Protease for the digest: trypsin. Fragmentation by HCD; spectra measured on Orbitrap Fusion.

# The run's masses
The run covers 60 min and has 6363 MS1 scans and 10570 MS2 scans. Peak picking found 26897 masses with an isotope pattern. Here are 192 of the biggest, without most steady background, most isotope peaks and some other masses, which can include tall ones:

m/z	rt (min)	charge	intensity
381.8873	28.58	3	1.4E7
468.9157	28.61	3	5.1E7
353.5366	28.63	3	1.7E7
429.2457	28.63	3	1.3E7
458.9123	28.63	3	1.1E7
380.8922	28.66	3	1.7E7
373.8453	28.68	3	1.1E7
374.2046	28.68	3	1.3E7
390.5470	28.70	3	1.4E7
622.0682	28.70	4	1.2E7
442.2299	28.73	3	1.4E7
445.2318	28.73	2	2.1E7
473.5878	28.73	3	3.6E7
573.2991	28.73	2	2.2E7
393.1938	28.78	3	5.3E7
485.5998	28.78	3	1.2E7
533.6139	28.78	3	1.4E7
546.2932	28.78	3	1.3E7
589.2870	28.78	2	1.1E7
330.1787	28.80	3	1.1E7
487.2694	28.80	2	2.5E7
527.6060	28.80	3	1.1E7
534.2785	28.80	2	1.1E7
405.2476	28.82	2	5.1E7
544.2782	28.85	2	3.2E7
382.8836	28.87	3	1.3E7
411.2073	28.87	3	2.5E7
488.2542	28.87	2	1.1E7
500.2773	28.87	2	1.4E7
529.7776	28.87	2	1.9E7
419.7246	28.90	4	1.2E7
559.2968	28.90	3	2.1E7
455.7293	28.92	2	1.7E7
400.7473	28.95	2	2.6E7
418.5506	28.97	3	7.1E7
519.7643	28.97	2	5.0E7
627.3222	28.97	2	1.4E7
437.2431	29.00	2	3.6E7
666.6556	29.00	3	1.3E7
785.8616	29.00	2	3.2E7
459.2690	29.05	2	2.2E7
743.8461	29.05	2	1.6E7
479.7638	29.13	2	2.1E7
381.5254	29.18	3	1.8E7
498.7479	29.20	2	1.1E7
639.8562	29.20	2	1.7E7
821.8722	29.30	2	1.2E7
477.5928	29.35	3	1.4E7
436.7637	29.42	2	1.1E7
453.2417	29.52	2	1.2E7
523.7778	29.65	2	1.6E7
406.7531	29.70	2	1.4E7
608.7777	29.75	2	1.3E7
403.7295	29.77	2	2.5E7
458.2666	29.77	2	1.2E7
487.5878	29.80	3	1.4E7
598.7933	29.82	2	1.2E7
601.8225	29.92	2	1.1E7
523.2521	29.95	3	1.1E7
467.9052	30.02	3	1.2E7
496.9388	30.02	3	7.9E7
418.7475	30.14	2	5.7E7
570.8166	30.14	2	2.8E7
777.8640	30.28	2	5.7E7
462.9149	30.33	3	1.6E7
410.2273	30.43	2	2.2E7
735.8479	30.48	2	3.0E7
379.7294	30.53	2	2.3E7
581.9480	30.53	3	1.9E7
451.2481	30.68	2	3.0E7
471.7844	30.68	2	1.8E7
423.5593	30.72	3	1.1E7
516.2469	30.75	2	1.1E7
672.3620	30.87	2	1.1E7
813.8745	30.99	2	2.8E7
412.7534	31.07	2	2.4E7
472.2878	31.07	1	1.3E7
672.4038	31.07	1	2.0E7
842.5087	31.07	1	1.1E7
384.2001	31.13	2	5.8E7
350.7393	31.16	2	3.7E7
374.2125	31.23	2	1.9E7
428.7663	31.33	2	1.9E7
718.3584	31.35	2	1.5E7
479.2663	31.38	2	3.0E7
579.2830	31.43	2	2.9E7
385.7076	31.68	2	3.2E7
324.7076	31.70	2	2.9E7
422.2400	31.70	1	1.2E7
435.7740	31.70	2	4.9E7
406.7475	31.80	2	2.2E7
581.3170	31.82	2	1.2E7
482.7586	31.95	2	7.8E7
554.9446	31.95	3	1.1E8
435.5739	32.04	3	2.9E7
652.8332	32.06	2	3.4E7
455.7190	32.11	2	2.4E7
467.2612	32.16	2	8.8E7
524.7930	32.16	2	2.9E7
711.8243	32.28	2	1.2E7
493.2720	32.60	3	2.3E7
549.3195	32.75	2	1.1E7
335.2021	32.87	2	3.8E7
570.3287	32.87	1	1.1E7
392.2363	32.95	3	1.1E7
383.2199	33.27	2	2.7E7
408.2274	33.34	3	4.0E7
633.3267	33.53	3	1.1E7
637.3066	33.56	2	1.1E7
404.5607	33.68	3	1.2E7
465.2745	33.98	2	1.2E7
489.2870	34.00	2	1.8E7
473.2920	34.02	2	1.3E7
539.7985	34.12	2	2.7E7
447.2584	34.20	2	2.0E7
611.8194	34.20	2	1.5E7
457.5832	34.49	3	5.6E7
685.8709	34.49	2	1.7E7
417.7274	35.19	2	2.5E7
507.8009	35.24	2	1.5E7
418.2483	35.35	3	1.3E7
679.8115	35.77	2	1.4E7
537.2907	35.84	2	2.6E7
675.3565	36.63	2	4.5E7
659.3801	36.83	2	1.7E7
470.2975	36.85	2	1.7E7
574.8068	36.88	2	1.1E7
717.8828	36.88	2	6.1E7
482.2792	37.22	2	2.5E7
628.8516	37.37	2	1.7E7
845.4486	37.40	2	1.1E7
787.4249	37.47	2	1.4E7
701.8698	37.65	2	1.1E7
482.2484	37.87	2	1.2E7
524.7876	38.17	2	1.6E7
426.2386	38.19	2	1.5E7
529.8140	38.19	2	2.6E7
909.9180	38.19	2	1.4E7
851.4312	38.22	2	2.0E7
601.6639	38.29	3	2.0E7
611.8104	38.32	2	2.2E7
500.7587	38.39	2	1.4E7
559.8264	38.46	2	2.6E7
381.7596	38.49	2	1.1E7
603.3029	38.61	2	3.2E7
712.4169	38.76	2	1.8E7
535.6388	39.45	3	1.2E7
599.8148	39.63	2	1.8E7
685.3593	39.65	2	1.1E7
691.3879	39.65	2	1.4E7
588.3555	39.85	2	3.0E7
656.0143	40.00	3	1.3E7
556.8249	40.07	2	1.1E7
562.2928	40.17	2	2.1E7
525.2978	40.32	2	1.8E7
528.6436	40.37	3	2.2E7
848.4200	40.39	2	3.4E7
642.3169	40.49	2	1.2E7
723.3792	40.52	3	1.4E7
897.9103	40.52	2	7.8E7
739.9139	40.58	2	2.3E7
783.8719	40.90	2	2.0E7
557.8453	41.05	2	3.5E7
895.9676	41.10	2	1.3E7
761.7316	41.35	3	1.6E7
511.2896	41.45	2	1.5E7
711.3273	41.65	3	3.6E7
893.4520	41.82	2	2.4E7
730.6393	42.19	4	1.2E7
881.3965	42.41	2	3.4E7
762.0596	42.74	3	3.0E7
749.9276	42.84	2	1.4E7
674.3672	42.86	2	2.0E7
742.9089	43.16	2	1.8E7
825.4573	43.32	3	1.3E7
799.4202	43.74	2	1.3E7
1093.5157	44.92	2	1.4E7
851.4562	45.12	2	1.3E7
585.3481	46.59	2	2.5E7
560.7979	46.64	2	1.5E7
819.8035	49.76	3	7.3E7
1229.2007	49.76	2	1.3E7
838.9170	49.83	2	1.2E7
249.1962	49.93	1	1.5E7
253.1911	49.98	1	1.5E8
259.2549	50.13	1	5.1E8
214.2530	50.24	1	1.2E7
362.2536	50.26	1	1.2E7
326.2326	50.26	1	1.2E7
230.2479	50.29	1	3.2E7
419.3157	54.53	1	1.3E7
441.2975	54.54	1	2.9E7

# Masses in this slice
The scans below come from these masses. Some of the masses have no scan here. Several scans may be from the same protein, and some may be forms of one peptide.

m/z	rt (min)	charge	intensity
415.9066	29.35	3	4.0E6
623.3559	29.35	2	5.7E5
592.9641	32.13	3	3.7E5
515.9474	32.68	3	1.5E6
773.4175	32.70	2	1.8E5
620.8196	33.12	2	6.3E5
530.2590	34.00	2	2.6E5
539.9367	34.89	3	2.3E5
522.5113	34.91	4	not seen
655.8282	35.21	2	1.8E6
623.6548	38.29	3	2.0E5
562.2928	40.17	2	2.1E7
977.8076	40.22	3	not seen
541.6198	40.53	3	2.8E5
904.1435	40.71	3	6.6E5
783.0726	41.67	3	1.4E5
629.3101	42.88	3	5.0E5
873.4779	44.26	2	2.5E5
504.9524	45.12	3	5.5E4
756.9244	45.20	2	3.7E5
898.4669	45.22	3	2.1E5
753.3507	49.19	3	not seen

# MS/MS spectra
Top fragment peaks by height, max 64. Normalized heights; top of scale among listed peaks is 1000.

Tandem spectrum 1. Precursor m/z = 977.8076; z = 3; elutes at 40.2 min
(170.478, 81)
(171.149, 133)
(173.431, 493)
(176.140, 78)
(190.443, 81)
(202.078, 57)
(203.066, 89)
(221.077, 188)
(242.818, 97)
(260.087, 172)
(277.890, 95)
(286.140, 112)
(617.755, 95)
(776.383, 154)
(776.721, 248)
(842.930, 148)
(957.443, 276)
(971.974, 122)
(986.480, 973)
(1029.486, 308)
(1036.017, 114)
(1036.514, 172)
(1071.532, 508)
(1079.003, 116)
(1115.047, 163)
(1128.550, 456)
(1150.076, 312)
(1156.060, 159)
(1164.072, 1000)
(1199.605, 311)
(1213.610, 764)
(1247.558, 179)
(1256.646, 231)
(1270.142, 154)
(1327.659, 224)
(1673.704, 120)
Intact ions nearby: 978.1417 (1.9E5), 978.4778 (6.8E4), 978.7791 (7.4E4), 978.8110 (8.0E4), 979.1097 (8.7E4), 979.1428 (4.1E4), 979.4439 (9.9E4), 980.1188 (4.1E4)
Assignments:
| m/z | ion |
|---|---|
| 221.08 | y(2) +SD |
| 1247.56 | y(13) |
| 1150.08 | y(22)++ |
| 842.93 | b(15)++ |
| 986.48 | b(18)++ +ATD |
| 1036.02 | b(19)++ +V |
| 1071.53 | b(20)++ +A |
| 1128.55 | b(21)++ +N |
| 1164.07 | b(22)++ +A |
| 1213.61 | b(23)++ +V |
| 1270.14 | b(24)++ +L |
| 1327.66 | b(25)++ +D |
| 203.07 | y(2)-H2O |
| 260.09 | y(3)-H2O |
| 957.44 | b(9)-NH3 |
| 171.15 | a(2) |
| 286.14 | internal-DVA |
| 1036.51 | b(19)++ isotope |
Proposed peptide: VVDSMTNNLRPTRAEATDVANAVLDGSD
Reliability: 90%

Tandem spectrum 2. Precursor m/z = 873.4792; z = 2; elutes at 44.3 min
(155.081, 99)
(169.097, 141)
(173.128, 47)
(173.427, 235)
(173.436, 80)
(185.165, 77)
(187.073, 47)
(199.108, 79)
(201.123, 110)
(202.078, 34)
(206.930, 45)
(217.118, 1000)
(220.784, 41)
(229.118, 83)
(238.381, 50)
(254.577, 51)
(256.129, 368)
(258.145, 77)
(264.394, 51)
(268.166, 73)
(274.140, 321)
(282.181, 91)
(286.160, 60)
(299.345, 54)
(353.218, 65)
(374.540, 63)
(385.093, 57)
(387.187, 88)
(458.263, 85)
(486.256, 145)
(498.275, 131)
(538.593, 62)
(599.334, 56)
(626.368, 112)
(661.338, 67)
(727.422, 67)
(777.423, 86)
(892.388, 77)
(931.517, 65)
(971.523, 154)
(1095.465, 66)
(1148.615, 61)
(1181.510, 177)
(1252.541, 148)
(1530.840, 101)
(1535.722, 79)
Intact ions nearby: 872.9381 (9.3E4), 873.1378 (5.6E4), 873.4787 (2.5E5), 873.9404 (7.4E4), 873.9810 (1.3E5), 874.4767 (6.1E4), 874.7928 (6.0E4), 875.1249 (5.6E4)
Assignments:
| m/z | ion |
|---|---|
| 217.12 | y(2) +PT |
| 274.14 | y(3) +G |
| 229.12 | b(2) +VE |
| 387.19 | b(4) +TG |
| 486.26 | b(5) +V |
| 199.11 | y(2)-H2O |
| 256.13 | y(3)-H2O |
| 201.12 | a(2) |
| 458.26 | a(5) |
| 155.08 | internal-PG |
| 258.15 | internal-TGV |
| 498.28 | internal-PGMLV |
Proposed peptide: VETGVLKPGMLVTFGPT
Reliability: 90%

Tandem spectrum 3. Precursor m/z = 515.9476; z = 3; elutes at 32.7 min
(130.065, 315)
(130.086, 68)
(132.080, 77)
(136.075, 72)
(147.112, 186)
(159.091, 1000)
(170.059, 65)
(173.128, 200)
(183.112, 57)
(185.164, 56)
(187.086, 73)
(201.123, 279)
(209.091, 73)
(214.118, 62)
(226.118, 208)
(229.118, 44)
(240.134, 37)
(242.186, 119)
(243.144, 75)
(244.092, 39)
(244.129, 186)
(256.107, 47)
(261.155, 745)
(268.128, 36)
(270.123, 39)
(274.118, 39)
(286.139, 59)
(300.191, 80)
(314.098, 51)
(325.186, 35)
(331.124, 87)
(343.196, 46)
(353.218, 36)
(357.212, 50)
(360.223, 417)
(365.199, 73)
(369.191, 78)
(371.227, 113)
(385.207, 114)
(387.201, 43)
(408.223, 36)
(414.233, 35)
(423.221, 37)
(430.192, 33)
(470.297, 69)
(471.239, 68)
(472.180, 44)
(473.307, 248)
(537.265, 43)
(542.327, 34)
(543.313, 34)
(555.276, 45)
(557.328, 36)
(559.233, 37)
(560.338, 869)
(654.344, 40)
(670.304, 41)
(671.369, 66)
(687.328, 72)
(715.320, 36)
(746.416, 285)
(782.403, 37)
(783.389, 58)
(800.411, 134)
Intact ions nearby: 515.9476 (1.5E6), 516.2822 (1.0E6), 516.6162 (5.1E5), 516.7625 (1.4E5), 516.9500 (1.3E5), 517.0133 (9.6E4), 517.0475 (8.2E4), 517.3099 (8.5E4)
Assignments:
| m/z | ion |
|---|---|
| 147.11 | y(1) +K |
| 261.16 | y(2) +N |
| 360.22 | y(3) +V |
| 560.34 | y(5) +TV |
| 746.42 | y(6) +W |
| 242.19 | b(2) +IK |
| 371.23 | b(3) +E |
| 470.30 | b(4) +V |
| 557.33 | b(5) +S |
| 671.37 | b(6) +N |
| 800.41 | b(7) +E |
| 130.09 | y(1)-NH3 |
| 243.14 | y(2)-H2O |
| 244.13 | y(2)-NH3 |
| 343.20 | y(3)-NH3 |
| 542.33 | y(5)-H2O |
| 543.31 | y(5)-NH3 |
| 365.20 | y(6)-NH3++ |
| 353.22 | b(3)-H2O |
| 654.34 | b(6)-NH3 |
| 782.40 | b(7)-H2O |
| 783.39 | b(7)-NH3 |
| 173.13 | internal-TV-CO |
| 183.11 | internal-TV-H2O |
| 201.12 | internal-TV |
| 214.12 | internal-VN |
| 229.12 | internal-EV |
| 244.09 | internal-NE |
| 300.19 | internal-TVV |
| 331.12 | internal-SNE |
| 357.21 | internal-KEV |
| 369.19 | internal-WTV-H2O |
| 387.20 | internal-WTV |
| 414.23 | internal-TVVN |
| 430.19 | internal-EVSN |
| 159.09 | W immonium |
Proposed peptide: IKEVSNEWTVVNK
Reliability: 99%

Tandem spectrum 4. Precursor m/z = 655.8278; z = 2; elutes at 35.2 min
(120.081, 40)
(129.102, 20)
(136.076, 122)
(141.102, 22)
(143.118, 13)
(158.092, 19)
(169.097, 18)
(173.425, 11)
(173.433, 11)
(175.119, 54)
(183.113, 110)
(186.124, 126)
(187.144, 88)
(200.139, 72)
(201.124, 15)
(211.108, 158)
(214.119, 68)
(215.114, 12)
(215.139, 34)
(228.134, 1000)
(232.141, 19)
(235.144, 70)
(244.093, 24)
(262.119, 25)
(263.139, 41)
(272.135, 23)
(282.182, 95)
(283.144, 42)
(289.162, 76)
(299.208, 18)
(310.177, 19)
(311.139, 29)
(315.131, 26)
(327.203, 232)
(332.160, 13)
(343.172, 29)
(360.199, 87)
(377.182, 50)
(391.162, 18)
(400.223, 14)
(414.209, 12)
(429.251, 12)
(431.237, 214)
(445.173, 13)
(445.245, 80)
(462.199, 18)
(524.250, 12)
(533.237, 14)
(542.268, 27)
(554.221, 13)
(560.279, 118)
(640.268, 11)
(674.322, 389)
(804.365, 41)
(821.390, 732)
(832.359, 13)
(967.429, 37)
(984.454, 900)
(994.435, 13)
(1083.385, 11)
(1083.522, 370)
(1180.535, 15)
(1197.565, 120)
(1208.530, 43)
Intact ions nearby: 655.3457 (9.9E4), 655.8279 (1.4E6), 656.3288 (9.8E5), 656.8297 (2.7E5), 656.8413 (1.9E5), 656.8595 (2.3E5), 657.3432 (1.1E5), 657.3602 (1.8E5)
Assignments:
| m/z | ion |
|---|---|
| 175.12 | y(1) +R |
| 232.14 | y(2) +G |
| 289.16 | y(3) +G |
| 360.20 | y(4) +A |
| 431.24 | y(5) +A |
| 560.28 | y(6) +E |
| 674.32 | y(7) +N |
| 821.39 | y(8) +F |
| 984.45 | y(9) +Y |
| 1083.52 | y(10) +V |
| 542.27 | y(10)++ |
| 1197.57 | y(11) +N |
| 228.13 | b(2) +IN |
| 327.20 | b(3) +V |
| 158.09 | y(1)-NH3 |
| 215.11 | y(2)-NH3 |
| 272.14 | y(3)-NH3 |
| 343.17 | y(4)-NH3 |
| 414.21 | y(5)-NH3 |
| 804.37 | y(8)-NH3 |
| 967.43 | y(9)-NH3 |
| 1180.54 | y(11)-NH3 |
| 211.11 | b(2)-NH3 |
| 310.18 | b(3)-NH3 |
| 200.14 | a(2) |
| 299.21 | a(3) |
| 186.12 | internal-NV-CO |
| 214.12 | internal-NV |
| 235.14 | internal-VY-CO |
| 244.09 | internal-NE |
| 262.12 | internal-FN |
| 263.14 | internal-VY |
| 283.14 | internal-YF-CO |
| 311.14 | internal-YF |
| 315.13 | internal-NEA |
| 377.18 | internal-NVY |
| 391.16 | internal-FNE |
| 462.20 | internal-FNEA |
| 524.25 | internal-NVYF |
| 554.22 | internal-YFNE |
| 120.08 | F immonium |
| 136.08 | Y immonium |
Proposed peptide: INVYFNEAAGGR
Reliability: 99%

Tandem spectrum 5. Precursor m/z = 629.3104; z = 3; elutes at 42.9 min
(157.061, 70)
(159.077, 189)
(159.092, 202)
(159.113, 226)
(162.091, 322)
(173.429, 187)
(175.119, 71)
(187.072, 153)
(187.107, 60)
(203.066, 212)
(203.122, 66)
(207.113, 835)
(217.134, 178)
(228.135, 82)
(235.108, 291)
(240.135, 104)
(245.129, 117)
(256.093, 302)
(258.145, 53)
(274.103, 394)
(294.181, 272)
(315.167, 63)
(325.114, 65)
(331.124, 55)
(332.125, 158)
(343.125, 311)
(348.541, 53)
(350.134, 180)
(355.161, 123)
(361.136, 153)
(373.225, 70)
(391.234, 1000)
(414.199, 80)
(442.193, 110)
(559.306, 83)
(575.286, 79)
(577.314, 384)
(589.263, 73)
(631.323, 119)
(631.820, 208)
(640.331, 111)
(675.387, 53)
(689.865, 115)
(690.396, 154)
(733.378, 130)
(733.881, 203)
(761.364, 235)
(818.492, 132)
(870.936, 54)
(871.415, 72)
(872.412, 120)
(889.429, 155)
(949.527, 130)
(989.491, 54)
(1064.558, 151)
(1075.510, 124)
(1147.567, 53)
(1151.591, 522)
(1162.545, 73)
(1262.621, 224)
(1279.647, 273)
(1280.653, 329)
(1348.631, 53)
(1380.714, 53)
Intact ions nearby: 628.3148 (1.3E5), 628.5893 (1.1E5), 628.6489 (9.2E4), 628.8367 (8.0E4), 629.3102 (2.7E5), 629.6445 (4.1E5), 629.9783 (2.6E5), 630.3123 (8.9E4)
Assignments:
| m/z | ion |
|---|---|
| 294.18 | y(2) +FK |
| 391.23 | y(3) +P |
| 577.31 | y(4) +W |
| 690.40 | y(5) +L |
| 818.49 | y(6) +K |
| 949.53 | y(7) +M |
| 1064.56 | y(8) +D |
| 1151.59 | y(9) +S |
| 1279.65 | y(10) +Q |
| 640.33 | y(10)++ |
| 689.87 | y(11)++ +V |
| 733.38 | y(12)++ +S |
| 235.11 | b(2) +FS |
| 350.13 | b(3) +D |
| 373.23 | y(3)-H2O |
| 559.31 | y(4)-H2O |
| 1262.62 | y(10)-NH3 |
| 631.32 | y(10)-H2O++ |
| 631.82 | y(10)-NH3++ |
| 332.13 | b(3)-H2O |
| 589.26 | b(6)-H2O |
| 207.11 | a(2) |
| 159.08 | internal-AS |
| 159.11 | internal-SV-CO |
| 187.07 | internal-DA |
| 187.11 | internal-SV |
| 203.07 | internal-SD |
| 217.13 | internal-PF-CO |
| 228.14 | internal-VQ |
| 240.14 | internal-ASV-H2O |
| 245.13 | internal-PF |
| 256.09 | internal-SDA-H2O |
| 258.15 | internal-ASV |
| 274.10 | internal-SDA |
| 315.17 | internal-SVQ |
| 331.12 | internal-QSD |
| 361.14 | internal-SDAS |
| 159.09 | W immonium |
| 733.88 | y(12)++ isotope |
| 1280.65 | y(10) isotope |
Proposed peptide: FSDASVQSDMKLWPFK
Reliability: 99%

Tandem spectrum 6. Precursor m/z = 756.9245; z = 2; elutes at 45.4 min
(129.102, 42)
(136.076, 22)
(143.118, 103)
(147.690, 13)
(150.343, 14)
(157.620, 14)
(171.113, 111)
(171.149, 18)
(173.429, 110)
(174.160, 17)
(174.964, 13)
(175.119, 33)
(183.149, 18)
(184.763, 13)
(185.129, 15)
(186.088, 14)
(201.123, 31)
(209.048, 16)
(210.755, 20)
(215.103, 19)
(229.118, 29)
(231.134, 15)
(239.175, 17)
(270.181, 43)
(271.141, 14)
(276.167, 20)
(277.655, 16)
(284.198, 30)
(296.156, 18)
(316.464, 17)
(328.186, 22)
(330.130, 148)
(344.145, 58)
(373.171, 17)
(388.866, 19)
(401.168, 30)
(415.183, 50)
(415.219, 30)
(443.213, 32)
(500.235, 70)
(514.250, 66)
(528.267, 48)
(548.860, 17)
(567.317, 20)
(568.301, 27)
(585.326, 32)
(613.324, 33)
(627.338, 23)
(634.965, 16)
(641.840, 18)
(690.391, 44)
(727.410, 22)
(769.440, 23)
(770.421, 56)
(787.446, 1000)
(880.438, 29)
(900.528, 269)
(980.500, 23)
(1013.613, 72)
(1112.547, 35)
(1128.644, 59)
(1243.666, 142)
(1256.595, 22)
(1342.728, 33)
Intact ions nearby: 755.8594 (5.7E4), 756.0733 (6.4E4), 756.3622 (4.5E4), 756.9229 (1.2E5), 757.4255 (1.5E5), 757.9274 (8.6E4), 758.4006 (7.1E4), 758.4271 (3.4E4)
Assignments:
| m/z | ion |
|---|---|
| 175.12 | y(1) +R |
| 276.17 | y(2) +T |
| 690.39 | y(6) |
| 787.45 | y(7) +P |
| 900.53 | y(8) +L |
| 1013.61 | y(9) +I |
| 1128.64 | y(10) +D |
| 1243.67 | y(11) +D |
| 1342.73 | y(12) +V |
| 171.11 | b(2) +AV |
| 270.18 | b(3) +V |
| 500.24 | b(5) +DD |
| 613.32 | b(6) +I |
| 769.44 | y(7)-H2O |
| 770.42 | y(7)-NH3 |
| 143.12 | a(2) |
| 585.33 | a(6) |
| 201.12 | internal-VT |
| 215.10 | internal-VD |
| 229.12 | internal-DI |
| 330.13 | internal-VDD |
| 344.15 | internal-DDI |
| 443.21 | internal-VDDI |
Proposed peptide: AVVDDILPPAFVTR
Reliability: 99%

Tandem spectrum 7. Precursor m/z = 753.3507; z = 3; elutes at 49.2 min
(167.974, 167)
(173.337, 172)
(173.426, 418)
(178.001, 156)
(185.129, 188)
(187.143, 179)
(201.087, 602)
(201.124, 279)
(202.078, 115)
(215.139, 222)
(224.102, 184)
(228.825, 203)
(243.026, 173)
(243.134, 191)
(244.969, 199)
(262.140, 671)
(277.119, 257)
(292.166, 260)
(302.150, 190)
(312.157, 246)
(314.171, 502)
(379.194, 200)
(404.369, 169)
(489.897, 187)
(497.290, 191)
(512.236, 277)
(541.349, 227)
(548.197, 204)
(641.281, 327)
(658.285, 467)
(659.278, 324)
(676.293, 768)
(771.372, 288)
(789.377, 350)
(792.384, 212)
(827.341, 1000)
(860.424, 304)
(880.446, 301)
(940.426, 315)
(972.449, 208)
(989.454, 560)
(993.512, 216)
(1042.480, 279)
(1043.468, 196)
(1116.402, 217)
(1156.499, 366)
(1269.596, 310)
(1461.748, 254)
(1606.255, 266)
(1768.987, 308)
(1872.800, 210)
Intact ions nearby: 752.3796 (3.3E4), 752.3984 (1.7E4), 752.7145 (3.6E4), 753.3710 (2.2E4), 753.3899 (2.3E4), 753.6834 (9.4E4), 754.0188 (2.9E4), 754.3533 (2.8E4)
Assignments:
| m/z | ion |
|---|---|
| 262.14 | y(2) +KD |
| 512.24 | y(4) +SY |
| 641.28 | y(5) +E |
| 827.34 | y(7) +GE |
| 940.43 | y(8) +L |
| 1156.50 | y(10) +DT |
| 1269.60 | y(11) +L |
| 676.29 | b(6) |
| 789.38 | b(7) +I |
| 989.45 | b(9) +AE |
| 658.29 | b(6)-H2O |
| 771.37 | b(7)-H2O |
| 185.13 | internal-AI |
| 187.14 | internal-TL-CO |
| 201.09 | internal-EA |
| 215.14 | internal-TL |
| 243.13 | internal-EL |
| 277.12 | internal-FE |
| 292.17 | internal-YK |
| 314.17 | internal-EAI |
Proposed peptide: QAFEEAIAELDTLGEESYKD
Reliability: 99%

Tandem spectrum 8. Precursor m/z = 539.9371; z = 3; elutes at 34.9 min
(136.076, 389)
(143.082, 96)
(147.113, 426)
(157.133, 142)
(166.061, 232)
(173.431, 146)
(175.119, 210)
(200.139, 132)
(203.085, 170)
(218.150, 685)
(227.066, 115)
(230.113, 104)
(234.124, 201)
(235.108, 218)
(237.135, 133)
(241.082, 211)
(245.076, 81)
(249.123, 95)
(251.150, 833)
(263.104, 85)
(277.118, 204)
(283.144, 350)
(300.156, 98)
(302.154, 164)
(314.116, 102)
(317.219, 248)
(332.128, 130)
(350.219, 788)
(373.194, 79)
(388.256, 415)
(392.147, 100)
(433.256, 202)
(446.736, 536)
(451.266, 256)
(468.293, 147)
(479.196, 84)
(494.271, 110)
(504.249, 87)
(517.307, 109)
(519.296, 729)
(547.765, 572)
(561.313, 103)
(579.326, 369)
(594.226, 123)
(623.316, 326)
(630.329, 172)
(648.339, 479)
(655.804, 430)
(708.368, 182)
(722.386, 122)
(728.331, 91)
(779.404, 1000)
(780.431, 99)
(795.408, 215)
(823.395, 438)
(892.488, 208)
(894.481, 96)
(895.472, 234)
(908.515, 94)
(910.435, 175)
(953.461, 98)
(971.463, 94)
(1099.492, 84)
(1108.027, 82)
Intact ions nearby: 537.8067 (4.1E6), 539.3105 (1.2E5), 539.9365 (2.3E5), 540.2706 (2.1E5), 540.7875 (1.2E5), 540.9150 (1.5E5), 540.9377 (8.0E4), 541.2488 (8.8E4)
Assignments:
| m/z | ion |
|---|---|
| 147.11 | y(1) +K |
| 218.15 | y(2) +A |
| 317.22 | y(3) +V |
| 388.26 | y(4) +A |
| 519.30 | y(5) +M |
| 648.34 | y(6) +E |
| 795.41 | y(7) +F |
| 910.44 | y(8) +D |
| 251.15 | b(2) +IH |
| 350.22 | b(3) +V |
| 451.27 | b(4) +T |
| 579.33 | b(5) +Q |
| 708.37 | b(6) +E |
| 823.40 | b(7) +D |
| 200.14 | y(2)-H2O |
| 630.33 | y(6)-H2O |
| 433.26 | b(4)-H2O |
| 561.31 | b(5)-H2O |
| 203.09 | internal-MA |
| 227.07 | internal-ED-H2O |
| 230.11 | internal-TQ |
| 235.11 | internal-DF-CO |
| 237.14 | internal-HV |
| 245.08 | internal-ED |
| 249.12 | internal-FE-CO |
| 263.10 | internal-DF |
| 277.12 | internal-FE |
| 302.15 | internal-MAV |
| 314.12 | internal-EMA-H2O |
| 332.13 | internal-EMA |
| 373.19 | internal-MAVA |
| 392.15 | internal-EDF |
| 479.20 | internal-FEMA |
Proposed peptide: IHVTQEDFEMAVAK
Reliability: 99%

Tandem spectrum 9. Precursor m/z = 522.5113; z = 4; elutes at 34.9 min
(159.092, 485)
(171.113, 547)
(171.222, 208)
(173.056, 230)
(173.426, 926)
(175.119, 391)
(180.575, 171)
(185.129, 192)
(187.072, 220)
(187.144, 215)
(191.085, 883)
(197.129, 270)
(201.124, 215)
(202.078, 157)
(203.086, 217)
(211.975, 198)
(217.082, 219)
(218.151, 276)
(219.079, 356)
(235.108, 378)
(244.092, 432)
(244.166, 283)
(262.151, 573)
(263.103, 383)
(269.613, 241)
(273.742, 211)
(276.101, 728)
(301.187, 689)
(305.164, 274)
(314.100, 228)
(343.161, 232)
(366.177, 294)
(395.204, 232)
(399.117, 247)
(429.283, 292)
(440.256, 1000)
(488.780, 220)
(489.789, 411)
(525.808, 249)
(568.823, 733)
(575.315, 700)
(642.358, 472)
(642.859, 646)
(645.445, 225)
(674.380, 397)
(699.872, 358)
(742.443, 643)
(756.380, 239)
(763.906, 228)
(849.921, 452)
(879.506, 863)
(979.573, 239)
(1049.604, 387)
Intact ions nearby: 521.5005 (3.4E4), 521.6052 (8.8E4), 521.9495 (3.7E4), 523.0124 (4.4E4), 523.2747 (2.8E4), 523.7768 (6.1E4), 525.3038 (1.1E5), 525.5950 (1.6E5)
Assignments:
| m/z | ion |
|---|---|
| 244.17 | y(2) +PK |
| 301.19 | y(3) +G |
| 429.28 | y(4) +K |
| 742.44 | y(7) +EAI |
| 879.51 | y(8) +H |
| 440.26 | y(8)++ |
| 489.79 | y(9)++ +V |
| 1049.60 | y(10) +A |
| 568.82 | y(11)++ +S |
| 642.36 | y(12)++ +F |
| 699.87 | y(13)++ +D |
| 763.91 | y(14)++ +Q |
| 849.92 | y(16)++ +GD |
| 219.08 | b(2) +SM |
| 276.10 | b(3) +G |
| 191.09 | a(2) |
| 171.11 | internal-GL |
| 173.06 | internal-GD |
| 185.13 | internal-AI |
| 235.11 | internal-FS |
| 244.09 | internal-DQ |
| 263.10 | internal-DF |
| 343.16 | internal-GLGD |
| 366.18 | internal-VHE |
| 395.20 | internal-SAVH |
| 642.86 | y(12)++ isotope |
Proposed peptide: SMGLGDQDFSAVHEAIKGPK
Reliability: 99%

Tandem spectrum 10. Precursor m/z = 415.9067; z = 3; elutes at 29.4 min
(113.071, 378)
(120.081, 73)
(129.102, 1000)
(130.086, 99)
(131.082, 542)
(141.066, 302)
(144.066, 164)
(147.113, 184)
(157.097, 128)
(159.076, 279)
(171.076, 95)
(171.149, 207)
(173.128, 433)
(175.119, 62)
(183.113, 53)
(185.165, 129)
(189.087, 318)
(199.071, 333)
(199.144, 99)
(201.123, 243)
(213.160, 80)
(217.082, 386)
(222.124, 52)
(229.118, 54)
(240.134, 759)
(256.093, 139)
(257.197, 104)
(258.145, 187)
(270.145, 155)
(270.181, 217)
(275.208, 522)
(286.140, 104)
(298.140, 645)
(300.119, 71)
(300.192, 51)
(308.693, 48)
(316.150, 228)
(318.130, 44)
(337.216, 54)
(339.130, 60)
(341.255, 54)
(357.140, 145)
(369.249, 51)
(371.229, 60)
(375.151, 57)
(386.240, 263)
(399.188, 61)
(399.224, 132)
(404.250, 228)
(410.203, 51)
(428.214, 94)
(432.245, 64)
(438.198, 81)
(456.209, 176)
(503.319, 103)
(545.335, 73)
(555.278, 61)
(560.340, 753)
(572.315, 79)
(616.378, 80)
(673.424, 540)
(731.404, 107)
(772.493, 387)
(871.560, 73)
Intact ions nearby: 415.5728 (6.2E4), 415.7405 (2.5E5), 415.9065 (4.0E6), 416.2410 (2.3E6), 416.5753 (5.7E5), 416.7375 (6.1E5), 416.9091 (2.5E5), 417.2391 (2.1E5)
Assignments:
| m/z | ion |
|---|---|
| 147.11 | y(1) +K |
| 275.21 | y(2) +K |
| 404.25 | y(3) +E |
| 503.32 | y(4) +V |
| 560.34 | y(5) +G |
| 673.42 | y(6) +L |
| 337.22 | y(6)++ |
| 772.49 | y(7) +V |
| 871.56 | y(8) +V |
| 159.08 | b(2) +GT |
| 375.15 | b(4) +DT |
| 129.10 | y(1)-H2O |
| 130.09 | y(1)-NH3 |
| 257.20 | y(2)-H2O |
| 386.24 | y(3)-H2O |
| 141.07 | b(2)-H2O |
| 256.09 | b(3)-H2O |
| 357.14 | b(4)-H2O |
| 456.21 | b(5)-H2O |
| 555.28 | b(6)-H2O |
| 131.08 | a(2) |
| 270.18 | internal-VLG |
| 286.14 | internal-GVE |
| 298.14 | internal-DTV-H2O |
| 300.12 | internal-TDT-H2O |
| 300.19 | internal-TVV |
| 316.15 | internal-DTV |
| 318.13 | internal-TDT |
| 369.25 | internal-VVLG |
| 399.22 | internal-LGVE |
Proposed peptide: GTDTVVLGVEKK
Reliability: 99%

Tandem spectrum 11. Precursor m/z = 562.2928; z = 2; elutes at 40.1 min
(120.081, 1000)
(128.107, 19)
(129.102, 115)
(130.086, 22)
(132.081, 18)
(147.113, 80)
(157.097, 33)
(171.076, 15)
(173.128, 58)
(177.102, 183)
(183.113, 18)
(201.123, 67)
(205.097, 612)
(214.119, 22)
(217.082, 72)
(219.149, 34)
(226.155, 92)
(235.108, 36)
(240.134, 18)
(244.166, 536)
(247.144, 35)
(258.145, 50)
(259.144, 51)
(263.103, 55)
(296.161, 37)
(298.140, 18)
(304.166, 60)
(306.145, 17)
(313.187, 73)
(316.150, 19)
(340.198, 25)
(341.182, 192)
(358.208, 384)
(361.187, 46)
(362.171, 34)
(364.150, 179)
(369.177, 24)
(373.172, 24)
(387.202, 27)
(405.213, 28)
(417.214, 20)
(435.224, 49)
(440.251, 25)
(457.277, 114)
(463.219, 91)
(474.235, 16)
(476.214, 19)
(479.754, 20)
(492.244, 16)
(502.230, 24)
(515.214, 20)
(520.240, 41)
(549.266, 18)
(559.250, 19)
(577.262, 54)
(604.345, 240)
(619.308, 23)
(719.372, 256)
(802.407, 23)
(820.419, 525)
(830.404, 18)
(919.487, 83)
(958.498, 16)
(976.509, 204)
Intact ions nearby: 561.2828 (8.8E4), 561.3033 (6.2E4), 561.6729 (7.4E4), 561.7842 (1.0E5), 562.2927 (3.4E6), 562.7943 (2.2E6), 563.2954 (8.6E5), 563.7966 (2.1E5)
Assignments:
| m/z | ion |
|---|---|
| 147.11 | y(1) +K |
| 244.17 | y(2) +P |
| 358.21 | y(3) +N |
| 457.28 | y(4) +V |
| 604.35 | y(5) +F |
| 719.37 | y(6) +D |
| 820.42 | y(7) +T |
| 919.49 | y(8) +V |
| 976.51 | y(9) +G |
| 205.10 | b(2) +FG |
| 304.17 | b(3) +V |
| 405.21 | b(4) +T |
| 520.24 | b(5) +D |
| 129.10 | y(1)-H2O |
| 130.09 | y(1)-NH3 |
| 226.16 | y(2)-H2O |
| 340.20 | y(3)-H2O |
| 341.18 | y(3)-NH3 |
| 440.25 | y(4)-NH3 |
| 802.41 | y(7)-H2O |
| 958.50 | y(9)-H2O |
| 479.75 | y(9)-H2O++ |
| 387.20 | b(4)-H2O |
| 502.23 | b(5)-H2O |
| 177.10 | a(2) |
| 492.24 | a(5) |
| 157.10 | internal-GV |
| 173.13 | internal-VT-CO |
| 183.11 | internal-VT-H2O |
| 201.12 | internal-VT |
| 214.12 | internal-VN |
| 217.08 | internal-TD |
| 219.15 | internal-FV-CO |
| 235.11 | internal-DF-CO |
| 240.13 | internal-GVT-H2O |
| 247.14 | internal-FV |
| 258.15 | internal-GVT |
| 263.10 | internal-DF |
| 298.14 | internal-VTD-H2O |
| 316.15 | internal-VTD |
| 361.19 | internal-FVN |
| 362.17 | internal-DFV |
| 364.15 | internal-TDF |
| 373.17 | internal-GVTD |
| 463.22 | internal-VTDF |
| 476.21 | internal-DFVN |
| 120.08 | F immonium |
Proposed peptide: FGVTDFVNPK
Reliability: 99%

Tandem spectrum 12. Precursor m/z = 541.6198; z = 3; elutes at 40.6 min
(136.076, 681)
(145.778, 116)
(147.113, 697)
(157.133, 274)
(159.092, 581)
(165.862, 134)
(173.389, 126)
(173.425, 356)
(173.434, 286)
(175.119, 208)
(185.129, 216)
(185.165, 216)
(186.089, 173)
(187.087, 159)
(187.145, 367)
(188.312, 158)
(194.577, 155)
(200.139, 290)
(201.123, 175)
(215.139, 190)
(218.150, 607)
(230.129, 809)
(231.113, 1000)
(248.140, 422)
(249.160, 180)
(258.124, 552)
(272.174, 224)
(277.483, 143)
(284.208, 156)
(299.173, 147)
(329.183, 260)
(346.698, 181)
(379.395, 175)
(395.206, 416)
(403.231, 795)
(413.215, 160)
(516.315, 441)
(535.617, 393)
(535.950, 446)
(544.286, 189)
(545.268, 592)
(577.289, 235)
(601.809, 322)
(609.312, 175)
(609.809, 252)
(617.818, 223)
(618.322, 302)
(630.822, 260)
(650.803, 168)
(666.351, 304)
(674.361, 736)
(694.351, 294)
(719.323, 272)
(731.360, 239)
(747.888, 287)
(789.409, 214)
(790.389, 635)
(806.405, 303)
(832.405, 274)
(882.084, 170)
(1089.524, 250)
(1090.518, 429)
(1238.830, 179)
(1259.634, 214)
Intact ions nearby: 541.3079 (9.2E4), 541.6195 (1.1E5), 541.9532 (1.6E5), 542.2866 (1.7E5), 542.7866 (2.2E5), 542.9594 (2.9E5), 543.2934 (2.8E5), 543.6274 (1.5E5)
Assignments:
| m/z | ion |
|---|---|
| 147.11 | y(1) +K |
| 218.15 | y(2) +A |
| 403.23 | y(4) +GQ |
| 516.32 | y(5) +I |
| 544.29 | y(9)++ |
| 617.82 | y(10)++ +F |
| 674.36 | y(11)++ +L |
| 747.89 | y(12)++ +F |
| 346.70 | b(5)++ |
| 200.14 | y(2)-H2O |
| 201.12 | y(2)-NH3 |
| 329.18 | y(3)-NH3 |
| 609.31 | y(10)-NH3++ |
| 258.12 | b(2)-H2O |
| 789.41 | b(6)-H2O |
| 790.39 | b(6)-NH3 |
| 395.21 | b(6)-H2O++ |
| 1089.52 | b(8)-H2O |
| 1090.52 | b(8)-NH3 |
| 545.27 | b(8)-H2O++ |
| 601.81 | b(9)-H2O++ |
| 1259.63 | b(10)-H2O |
| 694.35 | b(11)-H2O++ |
| 248.14 | a(2) |
| 535.62 | precursor-H2O+++ |
| 535.95 | precursor-NH3+++ |
| 186.09 | internal-GQ |
| 299.17 | internal-IGQ |
| 413.22 | internal-NIGQ |
| 159.09 | W immonium |
| 609.81 | y(10)-NH3++ isotope |
| 618.32 | y(10)++ isotope |
Proposed peptide: QFLFRDWNIGQAK
Reliability: 99%

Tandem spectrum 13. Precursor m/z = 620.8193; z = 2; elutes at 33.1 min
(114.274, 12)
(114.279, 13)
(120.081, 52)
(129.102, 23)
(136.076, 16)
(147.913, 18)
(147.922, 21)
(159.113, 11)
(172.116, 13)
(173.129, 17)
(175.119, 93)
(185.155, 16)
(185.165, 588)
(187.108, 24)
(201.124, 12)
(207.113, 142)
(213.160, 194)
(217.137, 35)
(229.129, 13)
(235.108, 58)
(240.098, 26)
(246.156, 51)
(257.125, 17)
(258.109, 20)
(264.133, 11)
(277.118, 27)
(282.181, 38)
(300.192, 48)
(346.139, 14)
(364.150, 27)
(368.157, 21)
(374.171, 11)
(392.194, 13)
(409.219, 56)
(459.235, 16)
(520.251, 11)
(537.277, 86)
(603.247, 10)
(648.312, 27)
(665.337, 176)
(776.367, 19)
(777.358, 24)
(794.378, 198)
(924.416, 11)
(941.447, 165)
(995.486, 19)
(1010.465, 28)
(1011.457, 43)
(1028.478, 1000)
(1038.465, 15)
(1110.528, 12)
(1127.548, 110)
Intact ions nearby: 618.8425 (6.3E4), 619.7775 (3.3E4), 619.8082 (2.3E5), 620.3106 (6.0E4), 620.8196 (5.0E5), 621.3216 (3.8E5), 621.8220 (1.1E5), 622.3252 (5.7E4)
Assignments:
| m/z | ion |
|---|---|
| 175.12 | y(1) +R |
| 246.16 | y(2) +A |
| 409.22 | y(3) +Y |
| 537.28 | y(4) +Q |
| 665.34 | y(5) +Q |
| 794.38 | y(6) +E |
| 941.45 | y(7) +F |
| 1028.48 | y(8) +S |
| 1127.55 | y(9) +V |
| 213.16 | b(2) +IV |
| 300.19 | b(3) +S |
| 995.49 | b(8) |
| 229.13 | y(2)-NH3 |
| 392.19 | y(3)-NH3 |
| 520.25 | y(4)-NH3 |
| 648.31 | y(5)-NH3 |
| 776.37 | y(6)-H2O |
| 777.36 | y(6)-NH3 |
| 924.42 | y(7)-NH3 |
| 1010.47 | y(8)-H2O |
| 1011.46 | y(8)-NH3 |
| 1110.53 | y(9)-NH3 |
| 282.18 | b(3)-H2O |
| 185.17 | a(2) |
| 159.11 | internal-VS-CO |
| 187.11 | internal-VS |
| 207.11 | internal-SF-CO |
| 235.11 | internal-SF |
| 240.10 | internal-EQ-H2O |
| 257.13 | internal-QQ |
| 258.11 | internal-EQ |
| 277.12 | internal-FE |
| 346.14 | internal-SFE-H2O |
| 364.15 | internal-SFE |
| 120.08 | F immonium |
| 136.08 | Y immonium |
Proposed peptide: IVSFEQQYAR
Reliability: 99%

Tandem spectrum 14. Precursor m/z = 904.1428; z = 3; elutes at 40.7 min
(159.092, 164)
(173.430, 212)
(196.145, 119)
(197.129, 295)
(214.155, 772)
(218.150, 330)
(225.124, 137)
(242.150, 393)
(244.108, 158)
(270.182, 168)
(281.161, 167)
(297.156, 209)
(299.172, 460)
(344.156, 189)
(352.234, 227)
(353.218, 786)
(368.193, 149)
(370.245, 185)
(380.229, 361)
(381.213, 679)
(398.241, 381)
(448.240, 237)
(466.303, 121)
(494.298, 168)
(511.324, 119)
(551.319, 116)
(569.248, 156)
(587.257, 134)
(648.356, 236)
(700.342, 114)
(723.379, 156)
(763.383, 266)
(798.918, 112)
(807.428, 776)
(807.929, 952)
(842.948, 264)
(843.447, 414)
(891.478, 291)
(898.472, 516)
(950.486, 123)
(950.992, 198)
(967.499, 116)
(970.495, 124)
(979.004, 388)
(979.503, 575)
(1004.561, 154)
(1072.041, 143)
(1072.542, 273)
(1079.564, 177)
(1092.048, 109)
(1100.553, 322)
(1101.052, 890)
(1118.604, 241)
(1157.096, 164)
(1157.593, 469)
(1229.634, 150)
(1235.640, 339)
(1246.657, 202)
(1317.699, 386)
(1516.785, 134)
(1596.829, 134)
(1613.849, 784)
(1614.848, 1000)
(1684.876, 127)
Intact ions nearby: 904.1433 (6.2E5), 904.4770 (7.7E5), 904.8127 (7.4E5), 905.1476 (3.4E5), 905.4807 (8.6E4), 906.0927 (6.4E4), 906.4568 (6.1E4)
Assignments:
| m/z | ion |
|---|---|
| 218.15 | y(2) +AK |
| 448.24 | y(4) +TE |
| 648.36 | y(6) +SL |
| 763.38 | y(7) +D |
| 891.48 | y(8) +K |
| 1004.56 | y(9) +L |
| 1118.60 | y(10) +N |
| 1246.66 | y(11) +Q |
| 1317.70 | y(12) +A |
| 723.38 | y(13)++ +Q |
| 1516.79 | y(14) +A |
| 1613.85 | y(15) +P |
| 807.43 | y(15)++ |
| 1684.88 | y(16) +A |
| 842.95 | y(16)++ |
| 950.49 | y(18)++ +SQ |
| 979.00 | y(19)++ +G |
| 1072.04 | y(20)++ +W |
| 1100.55 | y(21)++ +G |
| 1157.10 | y(22)++ +I |
| 242.15 | b(2) +QI |
| 299.17 | b(3) +G |
| 398.24 | b(4) +V |
| 511.32 | b(5) +I |
| 898.47 | b(9) |
| 1229.63 | y(11)-NH3 |
| 1596.83 | y(15)-NH3 |
| 798.92 | y(15)-NH3++ |
| 970.50 | y(19)-NH3++ |
| 1092.05 | y(21)-NH3++ |
| 225.12 | b(2)-NH3 |
| 380.23 | b(4)-H2O |
| 381.21 | b(4)-NH3 |
| 494.30 | b(5)-NH3 |
| 551.32 | b(6)-NH3 |
| 1079.56 | b(11)-H2O |
| 214.16 | a(2) |
| 370.25 | a(4) |
| 244.11 | internal-GW |
| 270.18 | internal-IGV |
| 297.16 | internal-QAP |
| 344.16 | internal-GSQA |
| 368.19 | internal-QAPA |
| 159.09 | W immonium |
| 807.93 | y(15)++ isotope |
| 843.45 | y(16)++ isotope |
| 950.99 | y(18)++ isotope |
| 979.50 | y(19)++ isotope |
| 1072.54 | y(20)++ isotope |
| 1614.85 | y(15) isotope |
Proposed peptide: QIGVIGWGSQAPAQAQNLKDSLTEAK
Reliability: 99%

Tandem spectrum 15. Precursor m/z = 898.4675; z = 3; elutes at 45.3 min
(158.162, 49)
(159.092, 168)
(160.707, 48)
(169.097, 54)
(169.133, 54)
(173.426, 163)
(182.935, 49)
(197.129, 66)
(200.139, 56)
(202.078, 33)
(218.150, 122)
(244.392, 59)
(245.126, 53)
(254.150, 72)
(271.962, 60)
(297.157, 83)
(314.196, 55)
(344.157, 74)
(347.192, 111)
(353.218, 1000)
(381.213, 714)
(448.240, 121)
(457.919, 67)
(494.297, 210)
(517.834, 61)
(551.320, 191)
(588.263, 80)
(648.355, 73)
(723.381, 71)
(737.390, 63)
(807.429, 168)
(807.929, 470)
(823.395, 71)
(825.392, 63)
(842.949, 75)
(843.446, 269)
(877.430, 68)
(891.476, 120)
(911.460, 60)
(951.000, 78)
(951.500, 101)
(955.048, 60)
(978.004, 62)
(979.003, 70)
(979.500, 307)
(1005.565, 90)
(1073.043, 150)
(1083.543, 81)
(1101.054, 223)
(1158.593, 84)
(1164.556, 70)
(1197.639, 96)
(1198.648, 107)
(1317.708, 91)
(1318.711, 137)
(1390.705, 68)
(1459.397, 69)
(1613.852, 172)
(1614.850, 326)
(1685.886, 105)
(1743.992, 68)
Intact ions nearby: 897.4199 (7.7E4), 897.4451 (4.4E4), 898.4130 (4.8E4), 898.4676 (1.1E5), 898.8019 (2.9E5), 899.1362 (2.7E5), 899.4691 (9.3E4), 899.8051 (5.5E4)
Relative to scan 14, the neutral mass is about 17.03 Da lighter. Recurring here: that scan's y(6), y(8), y(12), y(13)++, y(15), y(15)++, y(16)++ and y(19)++. Moved by the same mass: that scan's b(4) to 381.21, b(5) to 494.30.
Assignments:
| m/z | ion |
|---|---|
| 218.15 | y(2) +AK |
| 347.19 | y(3) +E |
| 448.24 | y(4) +T |
| 648.36 | y(6) +SL |
| 891.48 | y(8) +KD |
| 1317.71 | y(12) |
| 723.38 | y(13)++ +Q |
| 1613.85 | y(15) +PA |
| 807.43 | y(15)++ |
| 842.95 | y(16)++ +A |
| 979.00 | y(19)++ +GSQ |
| 381.21 | b(4) |
| 494.30 | b(5) +I |
| 551.32 | b(6) +G |
| 200.14 | y(2)-H2O |
| 197.13 | a(2) |
| 254.15 | a(3) |
| 353.22 | a(4) |
| 297.16 | internal-QAP |
| 344.16 | internal-GSQA |
| 159.09 | W immonium |
| 1318.71 | y(12) isotope |
| 1614.85 | y(15) isotope |
Proposed peptide: (-17.03)-QIGVIGWGSQAPAQAQNLKDSLTEAK
Reliability: 99%

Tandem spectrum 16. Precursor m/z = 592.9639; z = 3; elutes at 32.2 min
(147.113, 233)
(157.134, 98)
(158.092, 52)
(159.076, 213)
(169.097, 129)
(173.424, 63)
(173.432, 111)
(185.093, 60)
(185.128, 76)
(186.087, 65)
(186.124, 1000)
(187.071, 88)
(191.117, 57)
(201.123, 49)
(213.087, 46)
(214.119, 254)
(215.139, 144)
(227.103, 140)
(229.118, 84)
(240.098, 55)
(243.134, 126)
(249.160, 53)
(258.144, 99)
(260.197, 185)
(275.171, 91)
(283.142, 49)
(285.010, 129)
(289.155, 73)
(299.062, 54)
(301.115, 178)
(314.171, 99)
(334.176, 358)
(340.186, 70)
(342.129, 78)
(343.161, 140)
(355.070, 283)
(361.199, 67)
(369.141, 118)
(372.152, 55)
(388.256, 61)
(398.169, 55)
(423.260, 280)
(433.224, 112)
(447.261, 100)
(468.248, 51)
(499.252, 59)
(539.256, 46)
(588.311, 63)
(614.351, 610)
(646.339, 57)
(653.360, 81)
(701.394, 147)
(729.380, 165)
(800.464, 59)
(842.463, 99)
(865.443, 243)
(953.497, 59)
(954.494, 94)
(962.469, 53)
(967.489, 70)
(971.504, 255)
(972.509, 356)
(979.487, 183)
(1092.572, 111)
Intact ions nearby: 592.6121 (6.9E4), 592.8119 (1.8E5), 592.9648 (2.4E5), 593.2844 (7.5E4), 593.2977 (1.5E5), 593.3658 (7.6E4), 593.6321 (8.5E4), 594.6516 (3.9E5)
Assignments:
| m/z | ion |
|---|---|
| 147.11 | y(1) +K |
| 653.36 | y(6) |
| 865.44 | y(8) +PD |
| 433.22 | y(8)++ |
| 979.49 | y(9) +N |
| 1092.57 | y(10) +I |
| 187.07 | b(2) +DA |
| 301.12 | b(3) +N |
| 372.15 | b(4) +A |
| 159.08 | a(2) |
Proposed peptide: DANAALEINPDSAKGYK
Reliability: 95%

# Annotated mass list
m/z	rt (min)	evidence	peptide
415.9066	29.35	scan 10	GTDTVVLGVEKK
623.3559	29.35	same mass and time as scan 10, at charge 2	GTDTVVLGVEKK
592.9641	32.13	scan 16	DANAALEINPDSAKGYK
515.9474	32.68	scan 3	IKEVSNEWTVVNK
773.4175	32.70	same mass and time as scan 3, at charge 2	IKEVSNEWTVVNK
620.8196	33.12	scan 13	IVSFEQQYAR
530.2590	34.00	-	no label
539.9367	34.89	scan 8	IHVTQEDFEMAVAK
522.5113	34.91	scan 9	SMGLGDQDFSAVHEAIKGPK
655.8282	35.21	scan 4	INVYFNEAAGGR
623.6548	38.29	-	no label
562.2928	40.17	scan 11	FGVTDFVNPK
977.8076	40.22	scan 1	VVDSMTNNLRPTRAEATDVANAVLDGSD
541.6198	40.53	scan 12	QFLFRDWNIGQAK
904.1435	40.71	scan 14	QIGVIGWGSQAPAQAQNLKDSLTEAK
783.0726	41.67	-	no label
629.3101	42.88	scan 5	FSDASVQSDMKLWPFK
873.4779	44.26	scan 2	VETGVLKPGMLVTFGPT
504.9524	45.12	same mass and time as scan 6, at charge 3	AVVDDILPPAFVTR
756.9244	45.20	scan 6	AVVDDILPPAFVTR
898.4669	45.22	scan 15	(-17.03)-QIGVIGWGSQAPAQAQNLKDSLTEAK
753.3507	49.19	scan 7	QAFEEAIAELDTLGEESYKD